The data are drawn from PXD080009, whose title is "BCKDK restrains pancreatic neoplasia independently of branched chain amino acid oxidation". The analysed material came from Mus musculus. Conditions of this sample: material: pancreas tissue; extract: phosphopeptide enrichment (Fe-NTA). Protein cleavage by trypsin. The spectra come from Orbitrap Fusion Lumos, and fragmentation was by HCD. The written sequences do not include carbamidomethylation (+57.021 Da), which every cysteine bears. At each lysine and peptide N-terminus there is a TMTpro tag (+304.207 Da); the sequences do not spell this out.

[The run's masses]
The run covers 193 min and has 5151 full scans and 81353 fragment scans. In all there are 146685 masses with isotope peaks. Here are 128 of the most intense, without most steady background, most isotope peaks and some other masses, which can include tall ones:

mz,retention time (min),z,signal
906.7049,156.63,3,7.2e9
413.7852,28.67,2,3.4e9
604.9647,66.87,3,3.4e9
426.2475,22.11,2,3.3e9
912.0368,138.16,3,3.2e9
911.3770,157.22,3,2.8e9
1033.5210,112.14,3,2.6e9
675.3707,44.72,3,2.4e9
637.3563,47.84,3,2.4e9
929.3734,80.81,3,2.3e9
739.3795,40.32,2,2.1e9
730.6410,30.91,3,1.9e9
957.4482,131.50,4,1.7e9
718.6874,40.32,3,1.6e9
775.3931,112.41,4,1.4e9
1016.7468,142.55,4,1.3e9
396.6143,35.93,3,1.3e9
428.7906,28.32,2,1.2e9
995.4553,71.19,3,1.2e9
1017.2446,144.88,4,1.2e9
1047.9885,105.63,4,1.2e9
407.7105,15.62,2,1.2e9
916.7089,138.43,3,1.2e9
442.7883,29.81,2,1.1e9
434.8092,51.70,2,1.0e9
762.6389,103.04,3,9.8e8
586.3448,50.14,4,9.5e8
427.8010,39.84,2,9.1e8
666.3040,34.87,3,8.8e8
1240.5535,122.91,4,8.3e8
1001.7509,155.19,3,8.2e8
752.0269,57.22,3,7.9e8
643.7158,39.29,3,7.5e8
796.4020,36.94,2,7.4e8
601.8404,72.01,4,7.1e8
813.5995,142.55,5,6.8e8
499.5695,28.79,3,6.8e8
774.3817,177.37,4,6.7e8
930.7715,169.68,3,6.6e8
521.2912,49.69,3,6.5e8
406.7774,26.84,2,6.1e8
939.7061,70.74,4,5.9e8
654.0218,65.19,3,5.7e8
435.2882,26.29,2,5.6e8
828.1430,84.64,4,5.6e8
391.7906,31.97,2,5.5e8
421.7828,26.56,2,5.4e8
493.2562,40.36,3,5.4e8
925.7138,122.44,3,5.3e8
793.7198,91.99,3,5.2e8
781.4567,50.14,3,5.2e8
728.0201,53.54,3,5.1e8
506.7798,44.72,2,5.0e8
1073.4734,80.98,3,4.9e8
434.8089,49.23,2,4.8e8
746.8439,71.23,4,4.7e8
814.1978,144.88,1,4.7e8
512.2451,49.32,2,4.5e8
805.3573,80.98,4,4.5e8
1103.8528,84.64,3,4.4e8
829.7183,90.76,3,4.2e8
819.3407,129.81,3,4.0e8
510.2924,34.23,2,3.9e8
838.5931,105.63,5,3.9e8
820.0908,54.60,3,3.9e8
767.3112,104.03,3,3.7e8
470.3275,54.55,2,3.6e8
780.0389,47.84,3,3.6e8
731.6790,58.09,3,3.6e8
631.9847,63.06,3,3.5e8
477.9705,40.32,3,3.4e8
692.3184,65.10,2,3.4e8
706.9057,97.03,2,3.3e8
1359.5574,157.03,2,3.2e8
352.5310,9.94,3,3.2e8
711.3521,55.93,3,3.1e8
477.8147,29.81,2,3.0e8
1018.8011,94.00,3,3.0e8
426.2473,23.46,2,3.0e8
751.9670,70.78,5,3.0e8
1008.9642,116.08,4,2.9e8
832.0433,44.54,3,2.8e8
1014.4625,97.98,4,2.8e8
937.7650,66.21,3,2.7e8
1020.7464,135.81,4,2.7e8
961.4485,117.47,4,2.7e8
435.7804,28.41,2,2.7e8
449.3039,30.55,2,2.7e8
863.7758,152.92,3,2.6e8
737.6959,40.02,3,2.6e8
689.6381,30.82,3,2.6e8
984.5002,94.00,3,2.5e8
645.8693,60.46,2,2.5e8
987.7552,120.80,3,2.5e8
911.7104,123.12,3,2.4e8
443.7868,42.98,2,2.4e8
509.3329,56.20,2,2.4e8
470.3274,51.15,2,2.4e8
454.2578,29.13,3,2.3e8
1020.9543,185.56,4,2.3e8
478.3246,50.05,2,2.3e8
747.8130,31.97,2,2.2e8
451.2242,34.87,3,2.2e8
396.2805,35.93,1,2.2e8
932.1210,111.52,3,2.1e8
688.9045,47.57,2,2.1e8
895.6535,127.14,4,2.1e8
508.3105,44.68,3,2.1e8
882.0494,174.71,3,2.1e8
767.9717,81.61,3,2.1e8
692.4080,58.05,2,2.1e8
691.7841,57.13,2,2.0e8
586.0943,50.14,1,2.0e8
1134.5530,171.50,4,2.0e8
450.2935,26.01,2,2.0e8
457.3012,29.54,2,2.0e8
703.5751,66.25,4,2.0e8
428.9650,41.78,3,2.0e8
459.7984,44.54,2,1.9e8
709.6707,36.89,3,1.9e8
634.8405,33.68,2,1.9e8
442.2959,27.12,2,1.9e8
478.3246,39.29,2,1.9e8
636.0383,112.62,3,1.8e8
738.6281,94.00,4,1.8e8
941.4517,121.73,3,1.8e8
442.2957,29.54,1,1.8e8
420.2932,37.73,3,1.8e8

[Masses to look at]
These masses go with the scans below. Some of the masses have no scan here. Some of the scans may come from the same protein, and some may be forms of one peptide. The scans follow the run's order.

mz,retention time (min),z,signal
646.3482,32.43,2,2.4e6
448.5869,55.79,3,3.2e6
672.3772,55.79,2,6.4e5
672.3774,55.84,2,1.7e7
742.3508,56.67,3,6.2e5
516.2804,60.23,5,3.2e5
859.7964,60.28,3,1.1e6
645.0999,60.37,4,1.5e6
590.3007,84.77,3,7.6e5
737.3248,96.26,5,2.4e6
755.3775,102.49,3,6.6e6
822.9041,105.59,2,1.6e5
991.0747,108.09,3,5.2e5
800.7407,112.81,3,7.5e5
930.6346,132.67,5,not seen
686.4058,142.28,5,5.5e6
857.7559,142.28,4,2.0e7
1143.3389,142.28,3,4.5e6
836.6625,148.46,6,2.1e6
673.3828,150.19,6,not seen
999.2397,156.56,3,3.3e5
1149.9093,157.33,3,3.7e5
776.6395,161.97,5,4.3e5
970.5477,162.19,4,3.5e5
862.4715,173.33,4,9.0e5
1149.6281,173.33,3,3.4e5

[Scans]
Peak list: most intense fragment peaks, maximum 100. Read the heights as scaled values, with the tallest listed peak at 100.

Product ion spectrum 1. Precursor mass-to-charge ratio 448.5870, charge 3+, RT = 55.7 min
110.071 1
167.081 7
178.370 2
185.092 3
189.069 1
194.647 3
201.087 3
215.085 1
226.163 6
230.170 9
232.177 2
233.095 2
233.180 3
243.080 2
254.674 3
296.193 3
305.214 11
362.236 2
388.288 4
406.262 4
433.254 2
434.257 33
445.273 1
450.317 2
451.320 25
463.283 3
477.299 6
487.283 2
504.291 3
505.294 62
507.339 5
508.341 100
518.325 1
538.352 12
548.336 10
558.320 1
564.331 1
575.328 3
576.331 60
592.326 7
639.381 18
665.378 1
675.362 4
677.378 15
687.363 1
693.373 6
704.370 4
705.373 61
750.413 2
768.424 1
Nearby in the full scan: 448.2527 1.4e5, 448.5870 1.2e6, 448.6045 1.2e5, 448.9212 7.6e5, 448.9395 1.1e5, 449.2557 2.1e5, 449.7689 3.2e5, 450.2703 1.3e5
Fragment annotation: 451.320 [y1 +K], 226.163 [y1 2+], 508.341 [y2 +G], 254.674 [y2 2+], 639.381 [y3 +M], 768.424 [y4 +E], 434.257 [b1 +E], 505.294 [b2 +A], 576.331 [b3 +A], 705.373 [b4 +E], 750.413 [y4-H2O], 487.283 [b2-H2O], 558.320 [b3-H2O], 687.363 [b4-H2O], 406.262 [a1], 477.299 [a2], 548.336 [a3], 677.378 [a4], 189.069 [internal MG], 201.087 [internal AE], 305.214 [tag ion]
Matches:
#1 EAAEMGK, 0.99
Protein: Elongation factor 1-alpha 1 (Eef1a1, P10126) (or a close relative)

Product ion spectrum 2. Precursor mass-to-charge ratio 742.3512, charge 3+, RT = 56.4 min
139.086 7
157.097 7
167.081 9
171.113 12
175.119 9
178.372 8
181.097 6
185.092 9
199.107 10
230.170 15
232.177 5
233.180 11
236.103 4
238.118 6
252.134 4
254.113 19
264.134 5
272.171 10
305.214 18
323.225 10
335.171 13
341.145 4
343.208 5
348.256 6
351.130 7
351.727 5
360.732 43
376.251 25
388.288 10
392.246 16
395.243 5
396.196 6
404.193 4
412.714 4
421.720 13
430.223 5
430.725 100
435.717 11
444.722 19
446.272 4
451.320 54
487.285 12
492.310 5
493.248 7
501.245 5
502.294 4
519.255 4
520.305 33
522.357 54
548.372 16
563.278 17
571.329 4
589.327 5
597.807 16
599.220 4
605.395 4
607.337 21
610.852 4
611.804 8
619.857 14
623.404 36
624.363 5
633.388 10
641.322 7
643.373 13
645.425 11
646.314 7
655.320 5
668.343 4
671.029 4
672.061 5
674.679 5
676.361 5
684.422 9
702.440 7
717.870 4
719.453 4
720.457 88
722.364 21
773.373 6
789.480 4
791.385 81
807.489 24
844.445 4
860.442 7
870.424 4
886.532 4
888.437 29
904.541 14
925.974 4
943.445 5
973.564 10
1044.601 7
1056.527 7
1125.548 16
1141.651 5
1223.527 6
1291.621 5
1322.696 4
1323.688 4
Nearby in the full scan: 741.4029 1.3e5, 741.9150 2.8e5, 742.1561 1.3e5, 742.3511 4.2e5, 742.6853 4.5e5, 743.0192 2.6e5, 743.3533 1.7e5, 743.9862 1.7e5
Fragment annotation: 451.320 [y1 +K], 522.357 [y2 +A], 623.404 [y3 +T], 720.457 [y4 +P], 360.732 [y4 2+], 807.489 [y5 +S], 904.541 [y6 +P], 392.246 [b1 +S], 520.305 [b2 +Q], 607.337 [b3 +S], 722.364 [b4 +D], 605.395 [y3-H2O], 702.440 [y4-H2O], 351.727 [y4-H2O 2+], 789.480 [y5-H2O], 395.243 [y5-H2O 2+], 886.532 [y6-H2O], 973.564 [y7-H3PO4], 487.285 [y7-H3PO4 2+], 1044.601 [y8-H3PO4], 1125.548 [y8-NH3], 563.278 [y8-NH3 2+], 1141.651 [y9-H3PO4], 571.329 [y9-H3PO4 2+], 611.804 [y9-NH3 2+], 619.857 [y10-H3PO4 2+], 502.294 [b2-H2O], 589.327 [b3-H2O], 791.385 [b5-H3PO4], 888.437 [b6-H3PO4], 1056.527 [b8-H3PO4], 1223.527 [b9-H3PO4], 492.310 [a2], 157.097 [internal PS-CO], 167.081 [internal PS-H2O], 171.113 [internal PT-CO], 181.097 [internal PT-H2O], 185.092 [internal PS], 199.107 [internal PT], 305.214 [tag ion]
Matches:
#1 SQSDS(ph)PPAS(ph)PSPTAK, 0.99
Protein: Protein phosphatase 1, regulatory subunit 12B (Ppp1r12b, A0A571BGD8)

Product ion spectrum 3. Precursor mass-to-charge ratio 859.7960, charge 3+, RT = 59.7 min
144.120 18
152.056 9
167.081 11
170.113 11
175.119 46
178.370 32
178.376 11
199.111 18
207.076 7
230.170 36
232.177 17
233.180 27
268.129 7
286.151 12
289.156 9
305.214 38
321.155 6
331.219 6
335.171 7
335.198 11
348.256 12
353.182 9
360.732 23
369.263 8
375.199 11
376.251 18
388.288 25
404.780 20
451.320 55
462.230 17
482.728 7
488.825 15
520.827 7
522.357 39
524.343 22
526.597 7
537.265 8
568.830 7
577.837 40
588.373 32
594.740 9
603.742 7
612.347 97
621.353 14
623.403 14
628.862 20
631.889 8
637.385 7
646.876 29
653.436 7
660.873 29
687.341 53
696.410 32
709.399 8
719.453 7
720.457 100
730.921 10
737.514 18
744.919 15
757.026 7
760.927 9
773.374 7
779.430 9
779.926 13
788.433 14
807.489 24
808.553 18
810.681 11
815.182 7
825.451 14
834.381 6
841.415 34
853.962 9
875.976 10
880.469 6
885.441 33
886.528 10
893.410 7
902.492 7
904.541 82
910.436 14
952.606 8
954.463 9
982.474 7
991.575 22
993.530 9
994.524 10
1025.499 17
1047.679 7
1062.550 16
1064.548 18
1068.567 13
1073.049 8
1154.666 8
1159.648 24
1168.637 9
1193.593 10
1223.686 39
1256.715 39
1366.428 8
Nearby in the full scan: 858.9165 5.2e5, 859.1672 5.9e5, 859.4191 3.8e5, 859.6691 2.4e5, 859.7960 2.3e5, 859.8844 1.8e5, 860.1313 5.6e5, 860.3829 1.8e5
Relative to scan 2, this peptide measures about 352.33 Da heavier. Recurring here: scan 2's y1, y2, y3, y4, y4 2+, y5 and y6.
Fragment annotation: 451.320 [y1 +K], 522.357 [y2 +A], 623.403 [y3 +T], 720.457 [y4 +P], 360.732 [y4 2+], 807.489 [y5 +S], 904.541 [y6 +P], 991.575 [y7 +S], 1256.715 [y10 +PPA], 628.862 [y10 2+], 737.514 [b1 +K], 369.263 [b1 2+], 952.606 [b3 +SQ], 1154.666 [b5 +SD], 577.837 [b5 2+], 886.528 [y6-H2O], 568.830 [b5-H2O 2+], 1223.686 [b6-H3PO4], 612.347 [b6-H3PO4 2+], 660.873 [b7-H3PO4 2+], 709.399 [b8-H3PO4 2+], 744.919 [b9-H3PO4 2+], 788.433 [b10-H3PO4 2+], 880.469 [b12-H3PO4 2+], 353.182 [internal PPAS], 537.265 [internal PPASPS], 305.214 [tag ion]
Matches:
#1 KSQSDS(ph)PPASPSPTAK, 0.98
Protein: Protein phosphatase 1, regulatory subunit 12B (Ppp1r12b, A0A571BGD8)

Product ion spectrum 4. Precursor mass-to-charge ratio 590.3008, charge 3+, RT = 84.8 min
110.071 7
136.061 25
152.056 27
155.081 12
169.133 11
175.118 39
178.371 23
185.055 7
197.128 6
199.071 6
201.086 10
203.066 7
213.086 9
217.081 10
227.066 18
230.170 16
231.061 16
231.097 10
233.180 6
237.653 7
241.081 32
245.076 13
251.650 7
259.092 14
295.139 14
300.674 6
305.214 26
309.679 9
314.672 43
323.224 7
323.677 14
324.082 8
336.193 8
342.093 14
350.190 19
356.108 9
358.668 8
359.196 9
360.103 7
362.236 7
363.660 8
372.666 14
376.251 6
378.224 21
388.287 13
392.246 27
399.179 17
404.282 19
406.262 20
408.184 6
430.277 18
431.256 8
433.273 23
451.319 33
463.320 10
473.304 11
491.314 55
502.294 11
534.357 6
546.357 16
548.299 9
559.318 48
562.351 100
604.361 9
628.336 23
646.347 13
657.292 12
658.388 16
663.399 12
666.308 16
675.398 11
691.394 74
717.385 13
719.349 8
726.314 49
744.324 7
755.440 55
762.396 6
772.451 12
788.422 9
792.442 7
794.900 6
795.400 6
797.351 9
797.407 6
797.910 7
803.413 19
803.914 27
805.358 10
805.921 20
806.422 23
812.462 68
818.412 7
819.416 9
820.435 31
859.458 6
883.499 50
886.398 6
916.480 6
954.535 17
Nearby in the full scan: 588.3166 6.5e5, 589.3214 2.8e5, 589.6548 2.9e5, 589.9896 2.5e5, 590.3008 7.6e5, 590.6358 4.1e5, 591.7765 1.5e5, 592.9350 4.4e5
Fragment annotation: 175.118 [y1 +R], 430.277 [y4 +AAI], 559.318 [y5 +E], 658.388 [y6 +V], 755.440 [y7 +P], 378.224 [y7 2+], 812.462 [y8 +G], 883.499 [y9 +A], 954.535 [y10 +A], 362.236 [b1 +G], 657.292 [b4 +S(ph)AG], 744.324 [b5 +S], 886.398 [b7 +AA], 431.256 [b2-H3PO4], 502.294 [b3-H3PO4], 646.347 [b5-H3PO4], 726.314 [b5-H2O], 717.385 [b6-H3PO4], 797.351 [b6-H2O], 788.422 [b7-H3PO4], 859.458 [b8-H3PO4], 916.480 [b9-H3PO4], 305.214 [tag ion]
Matches:
#1 GS(ph)AGSAAAGPVEAAIR, 0.99
Protein: BolA-like protein 1 (Bola1, Q9D8S9)

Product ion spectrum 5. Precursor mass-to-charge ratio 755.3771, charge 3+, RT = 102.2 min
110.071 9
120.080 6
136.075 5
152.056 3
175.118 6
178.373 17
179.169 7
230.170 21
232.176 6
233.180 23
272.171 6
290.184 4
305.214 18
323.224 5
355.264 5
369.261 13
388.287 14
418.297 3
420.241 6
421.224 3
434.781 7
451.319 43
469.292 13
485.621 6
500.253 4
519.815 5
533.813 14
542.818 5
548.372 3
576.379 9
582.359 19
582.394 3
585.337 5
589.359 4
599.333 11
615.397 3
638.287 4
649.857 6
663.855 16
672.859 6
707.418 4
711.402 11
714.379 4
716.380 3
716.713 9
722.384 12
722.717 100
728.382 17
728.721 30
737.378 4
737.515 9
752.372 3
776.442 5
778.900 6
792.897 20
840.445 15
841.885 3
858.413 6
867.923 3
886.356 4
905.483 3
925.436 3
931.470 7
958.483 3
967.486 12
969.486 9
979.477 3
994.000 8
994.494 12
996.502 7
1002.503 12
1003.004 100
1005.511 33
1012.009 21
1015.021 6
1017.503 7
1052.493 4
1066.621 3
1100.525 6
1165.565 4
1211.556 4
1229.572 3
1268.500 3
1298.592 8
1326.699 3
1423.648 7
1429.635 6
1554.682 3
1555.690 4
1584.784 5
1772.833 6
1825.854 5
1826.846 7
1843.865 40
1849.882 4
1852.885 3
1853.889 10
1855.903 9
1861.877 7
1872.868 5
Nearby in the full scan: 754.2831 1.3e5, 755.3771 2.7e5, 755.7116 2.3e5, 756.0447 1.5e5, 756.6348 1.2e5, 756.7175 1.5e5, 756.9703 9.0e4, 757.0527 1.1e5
Fragment annotation: 451.319 [y1 +K], 582.359 [y2 +M], 711.402 [y3 +E], 840.445 [y4 +E], 969.486 [y5 +E], 1100.525 [y6 +M], 1229.572 [y7 +E], 737.515 [b1 +K], 369.261 [b1 2+], 434.781 [b2 2+ +M], 841.885 [b8 2+], 1211.556 [y7-H2O], 1298.592 [y8-H3PO4], 1429.635 [y9-H3PO4], 469.292 [b3-H3PO4 2+], 1066.621 [b4-H3PO4], 533.813 [b4-H3PO4 2+], 599.333 [b5-H3PO4 2+], 1326.699 [b6-H3PO4], 663.855 [b6-H3PO4 2+], 728.382 [b7-H3PO4 2+], 1584.784 [b8-H3PO4], 792.897 [b8-H3PO4 2+], 858.413 [b9-H3PO4 2+], 722.717 [precursor-H3PO4 3+], 305.214 [tag ion]
Matches:
#1 KMS(ph)EMEEEMK, 0.99
Protein: Protein phosphatase 1, regulatory subunit 12B (Ppp1r12b, A0A571BGD8)

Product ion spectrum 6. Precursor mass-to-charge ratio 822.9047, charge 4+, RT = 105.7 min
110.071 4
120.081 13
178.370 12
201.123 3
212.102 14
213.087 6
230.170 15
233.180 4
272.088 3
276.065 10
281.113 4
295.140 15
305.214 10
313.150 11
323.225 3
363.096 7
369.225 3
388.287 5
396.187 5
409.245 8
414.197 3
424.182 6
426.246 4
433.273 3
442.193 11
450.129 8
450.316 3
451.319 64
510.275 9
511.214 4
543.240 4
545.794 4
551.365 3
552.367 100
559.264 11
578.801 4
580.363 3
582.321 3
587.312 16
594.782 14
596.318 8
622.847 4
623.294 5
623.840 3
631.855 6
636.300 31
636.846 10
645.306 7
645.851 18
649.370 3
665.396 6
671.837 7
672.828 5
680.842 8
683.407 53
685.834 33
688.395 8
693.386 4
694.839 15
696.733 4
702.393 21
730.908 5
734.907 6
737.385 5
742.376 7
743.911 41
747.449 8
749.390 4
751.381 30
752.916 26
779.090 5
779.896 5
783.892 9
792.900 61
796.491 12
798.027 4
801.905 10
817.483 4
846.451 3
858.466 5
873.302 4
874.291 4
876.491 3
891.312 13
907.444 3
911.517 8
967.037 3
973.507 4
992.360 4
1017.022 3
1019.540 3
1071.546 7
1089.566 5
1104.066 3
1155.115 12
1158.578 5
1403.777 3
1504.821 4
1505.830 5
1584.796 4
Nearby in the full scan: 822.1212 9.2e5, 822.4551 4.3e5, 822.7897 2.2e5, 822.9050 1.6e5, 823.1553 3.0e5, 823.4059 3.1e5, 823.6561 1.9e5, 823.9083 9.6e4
Fragment annotation: 451.319 [y1 +K], 552.367 [y2 +T], 683.407 [y3 +M], 796.491 [y4 +L], 911.517 [y5 +D], 1071.546 [y6 +C], 1158.578 [y7 +S], 559.264 [b7 2+], 594.782 [b8 2+ +A], 645.306 [b9 2+ +T], 694.839 [b10 2+ +V], 751.381 [b11 2+ +L], 801.905 [b12 2+ +T], 907.444 [b14 2+ +PN], 665.396 [y3-H2O], 817.483 [b5-H3PO4], 409.245 [b5-H3PO4 2+], 1019.540 [b7-H3PO4], 510.275 [b7-H3PO4 2+], 545.794 [b8-H3PO4 2+], 596.318 [b9-H3PO4 2+], 636.300 [b9-H2O 2+], 645.851 [b10-H3PO4 2+], 685.834 [b10-H2O 2+], 1403.777 [b11-H3PO4], 702.393 [b11-H3PO4 2+], 742.376 [b11-H2O 2+], 1504.821 [b12-H3PO4], 1584.796 [b12-H2O], 752.916 [b12-H3PO4 2+], 792.900 [b12-H2O 2+], 858.466 [b14-H3PO4 2+], 973.507 [b16-H3PO4 2+], 1017.022 [b17-H3PO4 2+], 201.123 [internal TV], 212.102 [internal PN], 276.065 [internal CD], 295.140 [internal TPN-H2O], 313.150 [internal TPN], 363.096 [internal SCD], 414.197 [internal TPNT], 442.193 [internal PNTE], 450.129 [internal SSCD], 305.214 [tag ion], 1505.830 [b12-H3PO4 isotope]
Matches:
#1 SSRLS(ph)SDATVLTPNTESSCDLMTK, 0.45
#2 SS(ph)RLSSDATVLTPNTESSCDLMTK, 0.25
#3 S(ph)SRLSSDATVLTPNTESSCDLMTK, 0.25
Localization is not certain.
Protein: AP1AR (Ap1ar, E9PYF7)

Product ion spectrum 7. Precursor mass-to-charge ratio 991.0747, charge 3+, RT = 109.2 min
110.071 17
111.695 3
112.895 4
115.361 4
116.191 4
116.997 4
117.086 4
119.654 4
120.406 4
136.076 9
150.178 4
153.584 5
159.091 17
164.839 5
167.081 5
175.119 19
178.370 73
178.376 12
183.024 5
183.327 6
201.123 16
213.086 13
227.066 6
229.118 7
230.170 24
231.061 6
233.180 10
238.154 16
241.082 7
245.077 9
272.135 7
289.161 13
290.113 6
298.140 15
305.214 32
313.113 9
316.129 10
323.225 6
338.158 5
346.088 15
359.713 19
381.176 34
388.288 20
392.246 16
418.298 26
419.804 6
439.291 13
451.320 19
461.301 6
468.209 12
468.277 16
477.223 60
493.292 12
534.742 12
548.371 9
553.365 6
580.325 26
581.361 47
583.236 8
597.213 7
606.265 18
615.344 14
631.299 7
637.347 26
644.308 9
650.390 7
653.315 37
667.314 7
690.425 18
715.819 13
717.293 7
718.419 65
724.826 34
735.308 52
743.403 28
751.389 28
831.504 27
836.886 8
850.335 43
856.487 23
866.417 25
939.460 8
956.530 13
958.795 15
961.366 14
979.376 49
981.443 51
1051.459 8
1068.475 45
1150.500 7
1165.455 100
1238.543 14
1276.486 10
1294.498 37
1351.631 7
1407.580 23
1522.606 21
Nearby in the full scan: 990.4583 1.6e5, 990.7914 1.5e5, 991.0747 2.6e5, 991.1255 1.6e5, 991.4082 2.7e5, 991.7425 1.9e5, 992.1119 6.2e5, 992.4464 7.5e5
Fragment annotation: 175.119 [y1 +R], 289.161 [y2 +N], 477.223 [y4 +GM], 606.265 [y5 +E], 735.308 [y6 +E], 850.335 [y7 +D], 979.376 [y8 +E], 1165.455 [y9 +W], 583.236 [y9 2+], 1294.498 [y10 +E], 1407.580 [y11 +L], 1522.606 [y12 +D], 392.246 [b1 +S], 493.292 [b2 +T], 580.325 [b3 +S], 637.347 [b4 +G], 751.389 [b5 +N], 866.417 [b6 +D], 981.443 [b7 +D], 1068.475 [b8 +S], 272.135 [y2-NH3], 717.293 [y6-H2O], 961.366 [y8-H2O], 1276.486 [y10-H2O], 1238.543 [b10-H3PO4], 1351.631 [b11-H3PO4], 201.123 [internal LD-CO], 227.066 [internal ED-H2O], 229.118 [internal LD], 231.061 [internal DD], 245.077 [internal ED], 316.129 [internal EW], 159.091 [immonium W], 305.214 [tag ion]
Matches:
#1 STSGNDDSTS(ph)LDLEWEDEEGMNR, 0.80
#2 STSGNDDST(ph)SLDLEWEDEEGMNR, 0.15
Localization is not certain.
Protein: AP1AR (Ap1ar, E9PYF7)

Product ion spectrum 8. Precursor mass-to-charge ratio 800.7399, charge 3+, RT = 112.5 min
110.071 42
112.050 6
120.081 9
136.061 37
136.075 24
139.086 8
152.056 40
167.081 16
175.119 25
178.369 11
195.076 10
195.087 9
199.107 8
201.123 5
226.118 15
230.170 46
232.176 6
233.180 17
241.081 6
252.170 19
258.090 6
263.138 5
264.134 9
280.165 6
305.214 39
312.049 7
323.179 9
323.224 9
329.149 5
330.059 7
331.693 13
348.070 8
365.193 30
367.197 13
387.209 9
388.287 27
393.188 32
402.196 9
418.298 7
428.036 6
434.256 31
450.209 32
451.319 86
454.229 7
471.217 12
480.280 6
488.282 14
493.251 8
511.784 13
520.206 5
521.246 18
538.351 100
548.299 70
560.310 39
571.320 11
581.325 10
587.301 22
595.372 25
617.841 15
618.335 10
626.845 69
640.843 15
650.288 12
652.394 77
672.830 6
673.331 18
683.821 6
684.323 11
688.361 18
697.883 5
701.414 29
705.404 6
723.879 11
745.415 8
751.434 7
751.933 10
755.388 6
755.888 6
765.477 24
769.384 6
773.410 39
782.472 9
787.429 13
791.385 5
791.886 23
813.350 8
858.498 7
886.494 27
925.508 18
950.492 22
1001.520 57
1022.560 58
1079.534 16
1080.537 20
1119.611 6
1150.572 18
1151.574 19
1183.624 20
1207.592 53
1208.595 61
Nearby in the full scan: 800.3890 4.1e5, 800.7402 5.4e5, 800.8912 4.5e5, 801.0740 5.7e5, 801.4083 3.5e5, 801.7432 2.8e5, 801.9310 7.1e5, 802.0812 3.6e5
Fragment annotation: 451.319 [y1 +K], 538.351 [y2 +S], 595.372 [y3 +G], 652.394 [y4 +G], 765.477 [y5 +L], 925.508 [y6 +C], 1022.560 [y7 +P], 511.784 [y7 2+], 1119.611 [y8 +P], 560.310 [y8 2+], 434.256 [b1 +E], 548.299 [b2 +N], 773.410 [b4 +PQ], 886.494 [b5 +L], 1001.520 [b6 +D], 1183.624 [b8-H3PO4], 745.415 [a4], 858.498 [a5], 454.229 [internal PQLD], 305.214 [tag ion]
Matches:
#1 ENPQLDIS(ph)PPCLGGSK, 0.99
Protein: BolA-like protein 1 (Bola1, Q9D8S9)

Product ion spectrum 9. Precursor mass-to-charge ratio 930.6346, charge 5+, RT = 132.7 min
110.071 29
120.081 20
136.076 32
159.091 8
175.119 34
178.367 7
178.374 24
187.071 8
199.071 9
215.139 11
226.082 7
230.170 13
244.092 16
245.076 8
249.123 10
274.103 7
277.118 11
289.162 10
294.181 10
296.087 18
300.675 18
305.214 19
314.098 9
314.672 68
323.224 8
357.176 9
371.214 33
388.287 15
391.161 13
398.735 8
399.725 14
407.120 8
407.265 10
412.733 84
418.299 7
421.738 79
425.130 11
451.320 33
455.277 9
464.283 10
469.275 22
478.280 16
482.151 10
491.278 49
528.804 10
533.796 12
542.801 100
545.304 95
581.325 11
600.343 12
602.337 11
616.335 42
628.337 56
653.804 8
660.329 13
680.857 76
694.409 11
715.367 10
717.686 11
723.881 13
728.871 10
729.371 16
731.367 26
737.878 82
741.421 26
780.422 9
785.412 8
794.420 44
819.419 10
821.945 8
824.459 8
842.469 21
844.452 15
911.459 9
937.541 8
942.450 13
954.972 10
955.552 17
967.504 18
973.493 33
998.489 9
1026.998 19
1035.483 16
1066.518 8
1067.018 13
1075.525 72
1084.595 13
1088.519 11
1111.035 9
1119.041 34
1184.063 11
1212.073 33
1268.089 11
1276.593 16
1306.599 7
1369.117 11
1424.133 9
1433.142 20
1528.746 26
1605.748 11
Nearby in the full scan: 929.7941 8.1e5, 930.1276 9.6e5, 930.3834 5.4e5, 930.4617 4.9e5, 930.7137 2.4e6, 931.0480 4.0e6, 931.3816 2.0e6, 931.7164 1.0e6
Fragment annotation: 175.119 [y1 +R], 545.304 [y4 +LQE], 660.329 [y5 +D], 731.367 [y6 +A], 844.452 [y7 +I], 973.493 [y8 +E], 1088.519 [y9 +D], 1528.746 [y13], 911.459 [y15 2+ +HR], 954.972 [y16 2+ +S], 998.489 [y17 2+ +S], 1026.998 [y18 2+ +G], 1075.525 [y19 2+ +P], 1119.041 [y20 2+ +S], 1212.073 [y22 2+ +GE], 1276.593 [y23 2+ +E], 491.278 [b2 +GE], 628.337 [b3 +H], 314.672 [b3 2+], 741.421 [b4 +L], 371.214 [b4 2+], 842.469 [b5 +T], 421.738 [b5 2+], 955.552 [b6 +I], 478.280 [b6 2+], 1084.595 [b7 +E], 542.801 [b7 2+], 616.335 [b8 2+ +F], 680.857 [b9 2+ +E], 737.878 [b10 2+ +N], 794.420 [b11 2+ +L], 1066.518 [y19-H2O 2+], 1067.018 [y19-NH3 2+], 1268.089 [y23-NH3 2+], 1433.142 [y26-H3PO4 2+], 824.459 [b5-H2O], 412.733 [b5-H2O 2+], 937.541 [b6-H2O], 469.275 [b6-H2O 2+], 533.796 [b7-H2O 2+], 728.871 [b10-H2O 2+], 729.371 [b10-NH3 2+], 785.412 [b11-H2O 2+], 600.343 [a3], 187.071 [internal EG], 215.139 [internal LT], 226.082 [internal EN-H2O], 244.092 [internal EN], 245.076 [internal DE], 249.123 [internal EF-CO], 274.103 [internal GES], 277.118 [internal EF], 357.176 [internal ENL], 391.161 [internal FEN], 110.071 [immonium H], 120.081 [immonium F], 305.214 [tag ion]
Matches:
#1 GEHLTIEFENLVES(ph)DEGESPGSSHRPLTEDEIADLQER, 0.98
Protein: AP1AR (Ap1ar, E9PYF7)

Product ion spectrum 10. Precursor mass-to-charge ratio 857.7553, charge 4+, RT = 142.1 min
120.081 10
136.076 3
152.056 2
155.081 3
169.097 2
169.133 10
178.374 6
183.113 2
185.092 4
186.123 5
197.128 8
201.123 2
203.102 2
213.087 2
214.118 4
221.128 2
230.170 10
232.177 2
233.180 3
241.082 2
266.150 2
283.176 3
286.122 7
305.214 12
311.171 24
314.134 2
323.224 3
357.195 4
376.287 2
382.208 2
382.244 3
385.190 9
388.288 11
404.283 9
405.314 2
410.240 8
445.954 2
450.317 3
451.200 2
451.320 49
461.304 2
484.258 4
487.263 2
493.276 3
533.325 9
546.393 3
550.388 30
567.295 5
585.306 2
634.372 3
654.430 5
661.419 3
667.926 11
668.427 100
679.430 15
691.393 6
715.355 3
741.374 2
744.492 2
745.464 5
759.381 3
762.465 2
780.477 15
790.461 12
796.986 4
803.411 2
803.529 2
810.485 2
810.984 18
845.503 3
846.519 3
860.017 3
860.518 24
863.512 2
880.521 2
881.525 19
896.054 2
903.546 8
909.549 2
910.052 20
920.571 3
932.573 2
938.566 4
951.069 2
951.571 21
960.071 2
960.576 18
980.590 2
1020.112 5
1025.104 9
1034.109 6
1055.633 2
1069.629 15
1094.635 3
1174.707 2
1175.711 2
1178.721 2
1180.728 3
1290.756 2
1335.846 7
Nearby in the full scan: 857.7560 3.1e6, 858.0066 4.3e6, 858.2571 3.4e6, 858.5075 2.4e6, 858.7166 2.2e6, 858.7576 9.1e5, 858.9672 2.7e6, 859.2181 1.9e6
Fragment annotation: 451.320 [y1 +K], 550.388 [y2 +V], 679.430 [y3 +E], 780.477 [y4 +T], 881.525 [y5 +T], 980.590 [y6 +V], 1094.635 [y7 +N], 1290.756 [y9 +PV], 404.283 [b1 +V], 533.325 [b2 +E], 634.372 [b3 +T], 691.393 [b4 +G], 790.461 [b5 +V], 903.546 [b6 +L], 1335.846 [b7 +K], 668.427 [b7 2+], 745.464 [b9 2+ +PG], 810.984 [b10 2+ +M], 860.518 [b11 2+ +V], 910.052 [b12 2+ +V], 960.576 [b13 2+ +T], 1034.109 [b14 2+ +F], 1069.629 [b15 2+ +A], 661.419 [y3-H2O], 762.465 [y4-H2O], 863.512 [y5-H2O], 951.571 [b13-H2O 2+], 1025.104 [b14-H2O 2+], 376.287 [a1], 155.081 [internal PG], 169.097 [internal AP], 169.133 [internal PV-CO], 183.113 [internal VT-H2O], 185.092 [internal TT-H2O], 186.123 [internal VN-CO], 197.128 [internal PV], 201.123 [internal VT], 203.102 [internal TT], 214.118 [internal VN], 286.122 [internal PGM], 311.171 [internal PVN], 382.208 [internal APVN], 385.190 [internal PGMV], 410.240 [internal PVNV], 484.258 [internal PGMVV], 546.393 [internal LK], 585.306 [internal PGMVVT], 120.081 [immonium F], 305.214 [tag ion]
Matches:
#1 VETGVLKPGMVVTFAPVNVTTEVK, 0.99
Protein: Elongation factor 1-alpha 1 (Eef1a1, P10126)

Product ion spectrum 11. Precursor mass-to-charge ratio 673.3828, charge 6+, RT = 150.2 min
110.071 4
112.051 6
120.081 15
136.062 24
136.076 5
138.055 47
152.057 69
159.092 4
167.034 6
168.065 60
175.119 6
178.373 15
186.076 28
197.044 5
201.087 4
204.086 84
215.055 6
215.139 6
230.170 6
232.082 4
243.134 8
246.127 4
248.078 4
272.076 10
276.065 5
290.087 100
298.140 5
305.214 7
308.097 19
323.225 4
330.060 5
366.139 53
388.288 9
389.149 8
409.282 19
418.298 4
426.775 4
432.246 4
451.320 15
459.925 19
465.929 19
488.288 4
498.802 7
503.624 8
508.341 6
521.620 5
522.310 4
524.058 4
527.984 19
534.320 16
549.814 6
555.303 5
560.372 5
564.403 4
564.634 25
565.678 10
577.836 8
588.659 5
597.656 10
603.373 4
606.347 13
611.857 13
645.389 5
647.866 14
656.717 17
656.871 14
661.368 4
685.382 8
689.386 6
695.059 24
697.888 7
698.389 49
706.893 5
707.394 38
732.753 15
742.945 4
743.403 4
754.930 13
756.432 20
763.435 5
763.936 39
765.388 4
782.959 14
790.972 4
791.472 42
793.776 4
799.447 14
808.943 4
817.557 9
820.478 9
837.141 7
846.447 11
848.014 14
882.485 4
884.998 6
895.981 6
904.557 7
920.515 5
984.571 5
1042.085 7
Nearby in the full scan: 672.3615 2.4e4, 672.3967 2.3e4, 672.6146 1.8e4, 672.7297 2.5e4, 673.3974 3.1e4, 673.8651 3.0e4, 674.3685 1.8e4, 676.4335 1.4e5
Fragment annotation: 175.119 [y1 +R], 817.557 [y4 +KPL], 409.282 [y4 2+], 742.945 [y10 2+], 791.472 [y11 2+ +P], 527.984 [y11 3+], 848.014 [y12 2+ +L], 565.678 [y12 3+], 904.557 [y13 2+ +I], 603.373 [y13 3+], 984.571 [y14 2+ +C], 656.717 [y14 3+], 1042.085 [y15 2+ +D], 695.059 [y15 3+], 732.753 [y16 3+ +L], 756.432 [y17 3+ +A], 799.447 [y18 3+ +E], 837.141 [y19 3+ +L], 426.775 [b2 2+ +KD], 498.802 [b4 2+ +GS], 534.320 [b5 2+ +A], 577.836 [b6 2+ +S], 606.347 [b7 2+ +G], 656.871 [b8 2+ +T], 707.394 [b9 2+ +T], 763.936 [b10 2+ +L], 820.478 [b11 2+ +L], 884.998 [b12 2+ +E], 920.515 [b13 2+ +A], 782.959 [y11-NH3 2+], 647.866 [b8-H2O 2+], 698.389 [b9-H2O 2+], 754.930 [b10-H2O 2+], 389.149 [internal LDC], 645.389 [internal DKP], 305.214 [tag ion]
Matches:
#1 KDGSASGTTLLEALDCILPPTRPTDKPLR, 0.99
Protein: Elongation factor 1-alpha 1 (Eef1a1, P10126)

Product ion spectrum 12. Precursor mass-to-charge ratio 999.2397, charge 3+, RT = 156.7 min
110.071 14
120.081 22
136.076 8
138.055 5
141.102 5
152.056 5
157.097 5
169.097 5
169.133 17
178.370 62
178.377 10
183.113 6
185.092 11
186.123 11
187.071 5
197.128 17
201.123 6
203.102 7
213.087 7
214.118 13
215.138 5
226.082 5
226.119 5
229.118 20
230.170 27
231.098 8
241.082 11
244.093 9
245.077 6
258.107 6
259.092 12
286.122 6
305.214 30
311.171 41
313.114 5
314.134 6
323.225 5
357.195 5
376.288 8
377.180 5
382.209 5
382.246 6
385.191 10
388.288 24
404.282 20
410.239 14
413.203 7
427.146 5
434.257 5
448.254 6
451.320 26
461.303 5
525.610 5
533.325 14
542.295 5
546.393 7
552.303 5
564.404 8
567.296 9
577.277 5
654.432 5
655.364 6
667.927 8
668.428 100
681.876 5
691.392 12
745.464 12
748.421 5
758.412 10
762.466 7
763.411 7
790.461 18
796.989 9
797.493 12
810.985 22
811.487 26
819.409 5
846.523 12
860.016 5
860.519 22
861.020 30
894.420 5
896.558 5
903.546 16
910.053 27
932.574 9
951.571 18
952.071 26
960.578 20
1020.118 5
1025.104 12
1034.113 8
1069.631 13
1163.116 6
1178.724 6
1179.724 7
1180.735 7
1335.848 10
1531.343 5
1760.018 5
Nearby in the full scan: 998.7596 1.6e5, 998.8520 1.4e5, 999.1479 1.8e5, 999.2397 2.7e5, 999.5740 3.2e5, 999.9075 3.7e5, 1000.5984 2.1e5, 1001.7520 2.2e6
Relative to scan 10, this peptide measures about 432.29 Da lighter. Shared peaks include scan 10's b7 2+, b9 2+, b10 2+, b11 2+, b12 2+, b13 2+, b14 2+ and b15 2+.
Fragment annotation: 404.282 [b1 +V], 533.325 [b2 +E], 691.392 [b4 +TG], 790.461 [b5 +V], 903.546 [b6 +L], 1335.848 [b7 +K], 668.428 [b7 2+], 745.464 [b9 2+ +PG], 810.985 [b10 2+ +M], 860.519 [b11 2+ +V], 910.053 [b12 2+ +V], 960.578 [b13 2+ +T], 1034.113 [b14 2+ +F], 1069.631 [b15 2+ +A], 229.118 [y2-H2O], 951.571 [b13-H2O 2+], 952.071 [b13-NH3 2+], 1025.104 [b14-H2O 2+], 376.288 [a1], 762.466 [a5], 286.122 [internal PGM], 311.171 [internal PVN], 382.209 [internal APVN], 385.191 [internal PGMV], 410.239 [internal PVNV], 120.081 [immonium F], 305.214 [tag ion], 811.487 [b10 2+ isotope], 861.020 [b11 2+ isotope]
Matches:
#1 VETGVLKPGMVVTFAPVNVTTEV, 0.99
Protein: Elongation factor 1-alpha 1 (Eef1a1, P10126)

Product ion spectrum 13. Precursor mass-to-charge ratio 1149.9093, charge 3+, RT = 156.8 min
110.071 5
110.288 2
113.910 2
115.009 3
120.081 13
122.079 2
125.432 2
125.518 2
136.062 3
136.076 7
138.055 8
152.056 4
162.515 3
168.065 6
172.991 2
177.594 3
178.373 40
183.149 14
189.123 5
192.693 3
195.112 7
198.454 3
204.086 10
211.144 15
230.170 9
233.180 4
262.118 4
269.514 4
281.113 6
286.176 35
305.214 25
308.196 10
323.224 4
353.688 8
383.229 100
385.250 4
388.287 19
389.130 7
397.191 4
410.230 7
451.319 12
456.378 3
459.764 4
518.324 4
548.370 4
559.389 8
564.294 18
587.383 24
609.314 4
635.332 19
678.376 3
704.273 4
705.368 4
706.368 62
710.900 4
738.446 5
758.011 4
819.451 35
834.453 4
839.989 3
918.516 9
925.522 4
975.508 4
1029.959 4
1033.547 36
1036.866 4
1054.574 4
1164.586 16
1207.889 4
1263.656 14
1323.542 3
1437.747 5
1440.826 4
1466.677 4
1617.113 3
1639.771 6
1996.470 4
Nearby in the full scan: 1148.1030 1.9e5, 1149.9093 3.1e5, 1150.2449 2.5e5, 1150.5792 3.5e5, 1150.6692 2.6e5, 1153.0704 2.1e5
Fragment annotation: 189.123 [y2 +LG], 286.176 [y3 +P], 383.229 [y4 +P], 564.294 [b3 +SGD], 635.332 [b4 +A], 706.368 [b5 +A], 819.451 [b6 +I], 918.516 [b7 +V], 1033.547 [b8 +D], 1164.586 [b9 +M], 1263.656 [b10 +V], 925.522 [b13 2+ +PGK], 678.376 [a5], 183.149 [internal PL-CO], 195.112 [internal PP], 211.144 [internal PL], 308.196 [internal PPL], 389.130 [internal PMC], 587.383 [internal PGK], 704.273 [internal PMCVES], 975.508 [internal PGKPMC], 120.081 [immonium F], 136.076 [immonium Y], 305.214 [tag ion]
Matches:
#1 SGDAAIVDMVPGKPMCVESFSDYPPLG, 0.90
Protein: Elongation factor 1-alpha 1 (Eef1a1, P10126)

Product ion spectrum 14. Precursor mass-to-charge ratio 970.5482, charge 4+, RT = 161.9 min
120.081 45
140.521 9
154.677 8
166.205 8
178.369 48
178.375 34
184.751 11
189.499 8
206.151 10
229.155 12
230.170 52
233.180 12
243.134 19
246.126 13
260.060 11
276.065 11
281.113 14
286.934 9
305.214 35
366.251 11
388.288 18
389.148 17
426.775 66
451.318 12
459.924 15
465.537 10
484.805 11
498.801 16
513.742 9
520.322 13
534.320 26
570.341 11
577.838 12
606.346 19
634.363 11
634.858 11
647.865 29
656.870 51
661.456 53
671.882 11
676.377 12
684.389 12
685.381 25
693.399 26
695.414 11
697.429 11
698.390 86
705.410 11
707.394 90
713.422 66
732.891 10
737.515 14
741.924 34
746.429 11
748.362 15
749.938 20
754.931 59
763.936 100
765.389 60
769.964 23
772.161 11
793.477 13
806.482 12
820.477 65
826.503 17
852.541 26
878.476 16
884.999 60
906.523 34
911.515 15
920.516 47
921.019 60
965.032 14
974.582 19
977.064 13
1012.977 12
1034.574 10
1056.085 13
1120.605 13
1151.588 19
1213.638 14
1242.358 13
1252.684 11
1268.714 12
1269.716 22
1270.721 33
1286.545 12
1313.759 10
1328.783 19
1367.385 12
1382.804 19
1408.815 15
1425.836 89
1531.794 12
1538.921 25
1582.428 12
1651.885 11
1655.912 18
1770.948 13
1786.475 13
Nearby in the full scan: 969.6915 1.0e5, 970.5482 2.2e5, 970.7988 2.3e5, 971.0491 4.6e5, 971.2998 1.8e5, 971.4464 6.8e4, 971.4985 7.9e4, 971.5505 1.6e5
Against scan 11, this peptide measures about 156.09 Da lighter. Shared peaks include that scan's b6 2+, b7 2+, b8 2+, b9 2+, b10 2+, b11 2+, b12 2+ and b13 2+. Moved by the same mass, divided by the ion's charge: scan 11's y4 to 661.456 (y3 here), y11 2+ to 713.422 (y10 2+ here), y12 2+ to 769.964 (y11 2+ here), y13 2+ to 826.503 (y12 2+ here), y14 2+ to 906.523 (y13 2+ here).
Fragment annotation: 229.155 [y2 +PL], 661.456 [y3 +K], 974.582 [y6 +PTD], 1328.783 [y9 +PTR], 1425.836 [y10 +P], 713.422 [y10 2+], 1538.921 [y11 +L], 769.964 [y11 2+], 826.503 [y12 2+ +I], 906.523 [y13 2+ +C], 1056.085 [y16 2+ +ALD], 737.515 [b1 +K], 852.541 [b2 +D], 426.775 [b2 2+], 498.801 [b4 2+ +GS], 534.320 [b5 2+ +A], 577.838 [b6 2+ +S], 606.346 [b7 2+ +G], 656.870 [b8 2+ +T], 707.394 [b9 2+ +T], 763.936 [b10 2+ +L], 820.477 [b11 2+ +L], 884.999 [b12 2+ +E], 920.516 [b13 2+ +A], 977.064 [b14 2+ +L], 1034.574 [b15 2+ +D], 1408.815 [y10-NH3], 647.865 [b8-H2O 2+], 698.390 [b9-H2O 2+], 754.931 [b10-H2O 2+], 911.515 [b13-H2O 2+], 243.134 [internal LE], 276.065 [internal DC], 389.148 [internal LDC], 305.214 [tag ion], 921.019 [b13 2+ isotope]
Matches:
#1 KDGSASGTTLLEALDCILPPTRPTDKPL, 0.99
Protein: Elongation factor 1-alpha 1 (Eef1a1, P10126)

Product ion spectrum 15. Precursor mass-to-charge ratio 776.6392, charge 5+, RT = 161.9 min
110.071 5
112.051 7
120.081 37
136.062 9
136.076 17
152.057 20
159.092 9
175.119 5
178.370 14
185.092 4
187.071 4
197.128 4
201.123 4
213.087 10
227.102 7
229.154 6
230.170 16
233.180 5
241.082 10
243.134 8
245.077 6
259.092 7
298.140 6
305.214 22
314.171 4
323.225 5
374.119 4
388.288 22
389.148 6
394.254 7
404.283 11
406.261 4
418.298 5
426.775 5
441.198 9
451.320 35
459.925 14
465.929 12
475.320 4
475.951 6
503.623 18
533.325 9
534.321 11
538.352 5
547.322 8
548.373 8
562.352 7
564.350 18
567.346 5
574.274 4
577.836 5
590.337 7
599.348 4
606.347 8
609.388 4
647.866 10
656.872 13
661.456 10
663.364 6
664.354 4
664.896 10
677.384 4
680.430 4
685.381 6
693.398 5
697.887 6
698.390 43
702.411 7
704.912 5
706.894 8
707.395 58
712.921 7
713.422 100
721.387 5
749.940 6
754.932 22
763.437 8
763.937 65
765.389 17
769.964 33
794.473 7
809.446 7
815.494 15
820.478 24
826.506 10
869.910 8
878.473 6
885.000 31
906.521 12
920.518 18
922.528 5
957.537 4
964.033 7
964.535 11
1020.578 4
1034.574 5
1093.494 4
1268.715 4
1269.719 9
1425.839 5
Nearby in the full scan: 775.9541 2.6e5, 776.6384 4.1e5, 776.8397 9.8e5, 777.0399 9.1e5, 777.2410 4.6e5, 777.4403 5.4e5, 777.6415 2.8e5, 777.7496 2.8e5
Same neutral mass as scan 14, at another charge and at about the same time. Recurring here: scan 14's b15 2+, y2, y3, y10, y10 2+, y11 2+, y12 2+ and y13 2+.
Fragment annotation: 229.154 [y2 +PL], 661.456 [y3 +K], 664.896 [y9 2+], 1425.839 [y10 +P], 713.422 [y10 2+], 475.951 [y10 3+], 769.964 [y11 2+ +L], 826.506 [y12 2+ +I], 906.521 [y13 2+ +C], 964.033 [y14 2+ +D], 1020.578 [y15 2+ +L], 426.775 [b2 2+ +KD], 534.321 [b5 2+ +GSA], 577.836 [b6 2+ +S], 606.347 [b7 2+ +G], 656.872 [b8 2+ +T], 707.395 [b9 2+ +T], 763.937 [b10 2+ +L], 820.478 [b11 2+ +L], 885.000 [b12 2+ +E], 920.518 [b13 2+ +A], 1034.574 [b15 2+ +LD], 704.912 [y10-NH3 2+], 647.866 [b8-H2O 2+], 698.390 [b9-H2O 2+], 754.932 [b10-H2O 2+], 243.134 [internal LE], 314.171 [internal LEA], 389.148 [internal LDC], 305.214 [tag ion], 964.535 [y14 2+ isotope]
Matches:
#1 KDGSASGTTLLEALDCILPPTRPTDKPL, 0.99
Protein: Elongation factor 1-alpha 1 (Eef1a1, P10126)

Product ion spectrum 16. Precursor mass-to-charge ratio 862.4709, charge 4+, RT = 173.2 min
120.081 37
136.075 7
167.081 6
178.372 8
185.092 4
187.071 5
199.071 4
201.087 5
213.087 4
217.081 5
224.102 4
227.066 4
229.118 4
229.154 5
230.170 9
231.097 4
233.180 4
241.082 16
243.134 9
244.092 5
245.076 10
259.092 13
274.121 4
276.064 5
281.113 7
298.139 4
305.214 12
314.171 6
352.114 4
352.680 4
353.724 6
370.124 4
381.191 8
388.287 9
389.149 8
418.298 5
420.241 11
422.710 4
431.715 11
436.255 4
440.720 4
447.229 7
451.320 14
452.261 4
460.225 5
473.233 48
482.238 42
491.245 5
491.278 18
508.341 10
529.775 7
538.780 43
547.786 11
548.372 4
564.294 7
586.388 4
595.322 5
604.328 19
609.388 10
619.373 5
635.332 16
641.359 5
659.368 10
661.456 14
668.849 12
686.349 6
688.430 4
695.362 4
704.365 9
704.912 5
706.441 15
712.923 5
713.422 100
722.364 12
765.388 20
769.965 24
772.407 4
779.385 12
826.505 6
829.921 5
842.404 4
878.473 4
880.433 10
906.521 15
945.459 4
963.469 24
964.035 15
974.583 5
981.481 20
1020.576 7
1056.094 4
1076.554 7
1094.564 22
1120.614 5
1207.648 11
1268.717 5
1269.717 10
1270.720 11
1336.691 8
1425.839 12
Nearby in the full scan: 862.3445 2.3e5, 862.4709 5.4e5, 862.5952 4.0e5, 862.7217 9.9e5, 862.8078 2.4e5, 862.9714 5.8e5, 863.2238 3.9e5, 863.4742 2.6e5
Compared with scan 15, the neutral mass is about 432.31 Da lighter. Shared peaks include that scan's y3, y10, y10 2+, y11 2+, y12 2+, y13 2+, y14 2+ and y15 2+.
Fragment annotation: 229.154 [y2 +PL], 661.456 [y3 +K], 974.583 [y6 +PTD], 1425.839 [y10], 713.422 [y10 2+], 769.965 [y11 2+ +L], 826.505 [y12 2+ +I], 906.521 [y13 2+ +C], 964.035 [y14 2+ +D], 1020.576 [y15 2+ +L], 1056.094 [y16 2+ +A], 1120.614 [y17 2+ +E], 420.241 [b1 +D], 564.294 [b3 +GS], 635.332 [b4 +A], 722.364 [b5 +S], 779.385 [b6 +G], 880.433 [b7 +T], 981.481 [b8 +T], 1094.564 [b9 +L], 1207.648 [b10 +L], 1336.691 [b11 +E], 704.912 [y10-NH3 2+], 963.469 [b8-H2O], 1076.554 [b9-H2O], 314.171 [internal LEA], 389.149 [internal LDC], 452.261 [internal PPTR], 305.214 [tag ion]
Matches:
#1 DGSASGTTLLEALDCILPPTRPTDKPL, 0.99
Protein: Elongation factor 1-alpha 1 (Eef1a1, P10126)

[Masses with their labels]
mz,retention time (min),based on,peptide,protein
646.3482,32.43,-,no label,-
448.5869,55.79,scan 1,EAAEMGK,Eef1a1 (or a close relative)
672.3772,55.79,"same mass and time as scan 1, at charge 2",EAAEMGK,Eef1a1 (or a close relative)
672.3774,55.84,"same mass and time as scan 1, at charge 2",EAAEMGK,Eef1a1 (or a close relative)
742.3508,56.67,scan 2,SQSDS(ph)PPAS(ph)PSPTAK,Ppp1r12b
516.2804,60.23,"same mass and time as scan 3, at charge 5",KSQSDS(ph)PPASPSPTAK,Ppp1r12b
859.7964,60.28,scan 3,KSQSDS(ph)PPASPSPTAK,Ppp1r12b
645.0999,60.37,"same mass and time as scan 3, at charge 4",KSQSDS(ph)PPASPSPTAK,Ppp1r12b
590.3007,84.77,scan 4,GS(ph)AGSAAAGPVEAAIR,Bola1
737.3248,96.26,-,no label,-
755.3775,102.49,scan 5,KMS(ph)EMEEEMK,Ppp1r12b
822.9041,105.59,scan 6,SSRLS(ph)SDATVLTPNTESSCDLMTK (site uncertain),Ap1ar
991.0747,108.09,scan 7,STSGNDDSTS(ph)LDLEWEDEEGMNR (site uncertain),Ap1ar
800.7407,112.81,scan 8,ENPQLDIS(ph)PPCLGGSK,Bola1
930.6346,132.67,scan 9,GEHLTIEFENLVES(ph)DEGESPGSSHRPLTEDEIADLQER,Ap1ar
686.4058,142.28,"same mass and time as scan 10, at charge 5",VETGVLKPGMVVTFAPVNVTTEVK,Eef1a1
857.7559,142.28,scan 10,VETGVLKPGMVVTFAPVNVTTEVK,Eef1a1
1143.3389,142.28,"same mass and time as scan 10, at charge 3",VETGVLKPGMVVTFAPVNVTTEVK,Eef1a1
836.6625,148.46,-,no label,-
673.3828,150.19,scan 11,KDGSASGTTLLEALDCILPPTRPTDKPLR,Eef1a1
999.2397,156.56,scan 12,VETGVLKPGMVVTFAPVNVTTEV,Eef1a1
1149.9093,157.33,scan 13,SGDAAIVDMVPGKPMCVESFSDYPPLG,Eef1a1
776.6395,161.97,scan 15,KDGSASGTTLLEALDCILPPTRPTDKPL,Eef1a1
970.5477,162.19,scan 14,KDGSASGTTLLEALDCILPPTRPTDKPL,Eef1a1
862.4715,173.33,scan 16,DGSASGTTLLEALDCILPPTRPTDKPL,Eef1a1
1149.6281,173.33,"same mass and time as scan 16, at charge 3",DGSASGTTLLEALDCILPPTRPTDKPL,Eef1a1

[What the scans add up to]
- Scans 1, 10, 11, 12, 13, 14, 15 and 16: 7 peptides of Elongation factor 1-alpha 1 (Eef1a1, P10126). These scans cover residues 45-51, 219-247, 267-290 and 396-422 of its 462 residues. 1 of the peptides could also come from a close relative.
- Scans 2, 3 and 5: 3 peptides of Protein phosphatase 1, regulatory subunit 12B (Ppp1r12b, A0A571BGD8). These scans cover residues 16-31 and 149-158 of its 186 residues.
- Scans 4 and 8: 2 peptides of BolA-like protein 1 (Bola1, Q9D8S9). These scans cover residues 22-37 and 116-131 of its 137 residues.
- Scans 6, 7 and 9: 3 peptides of AP1AR (Ap1ar, E9PYF7). These scans cover residues 36-73, 167-190 and 193-215 of its 298 residues.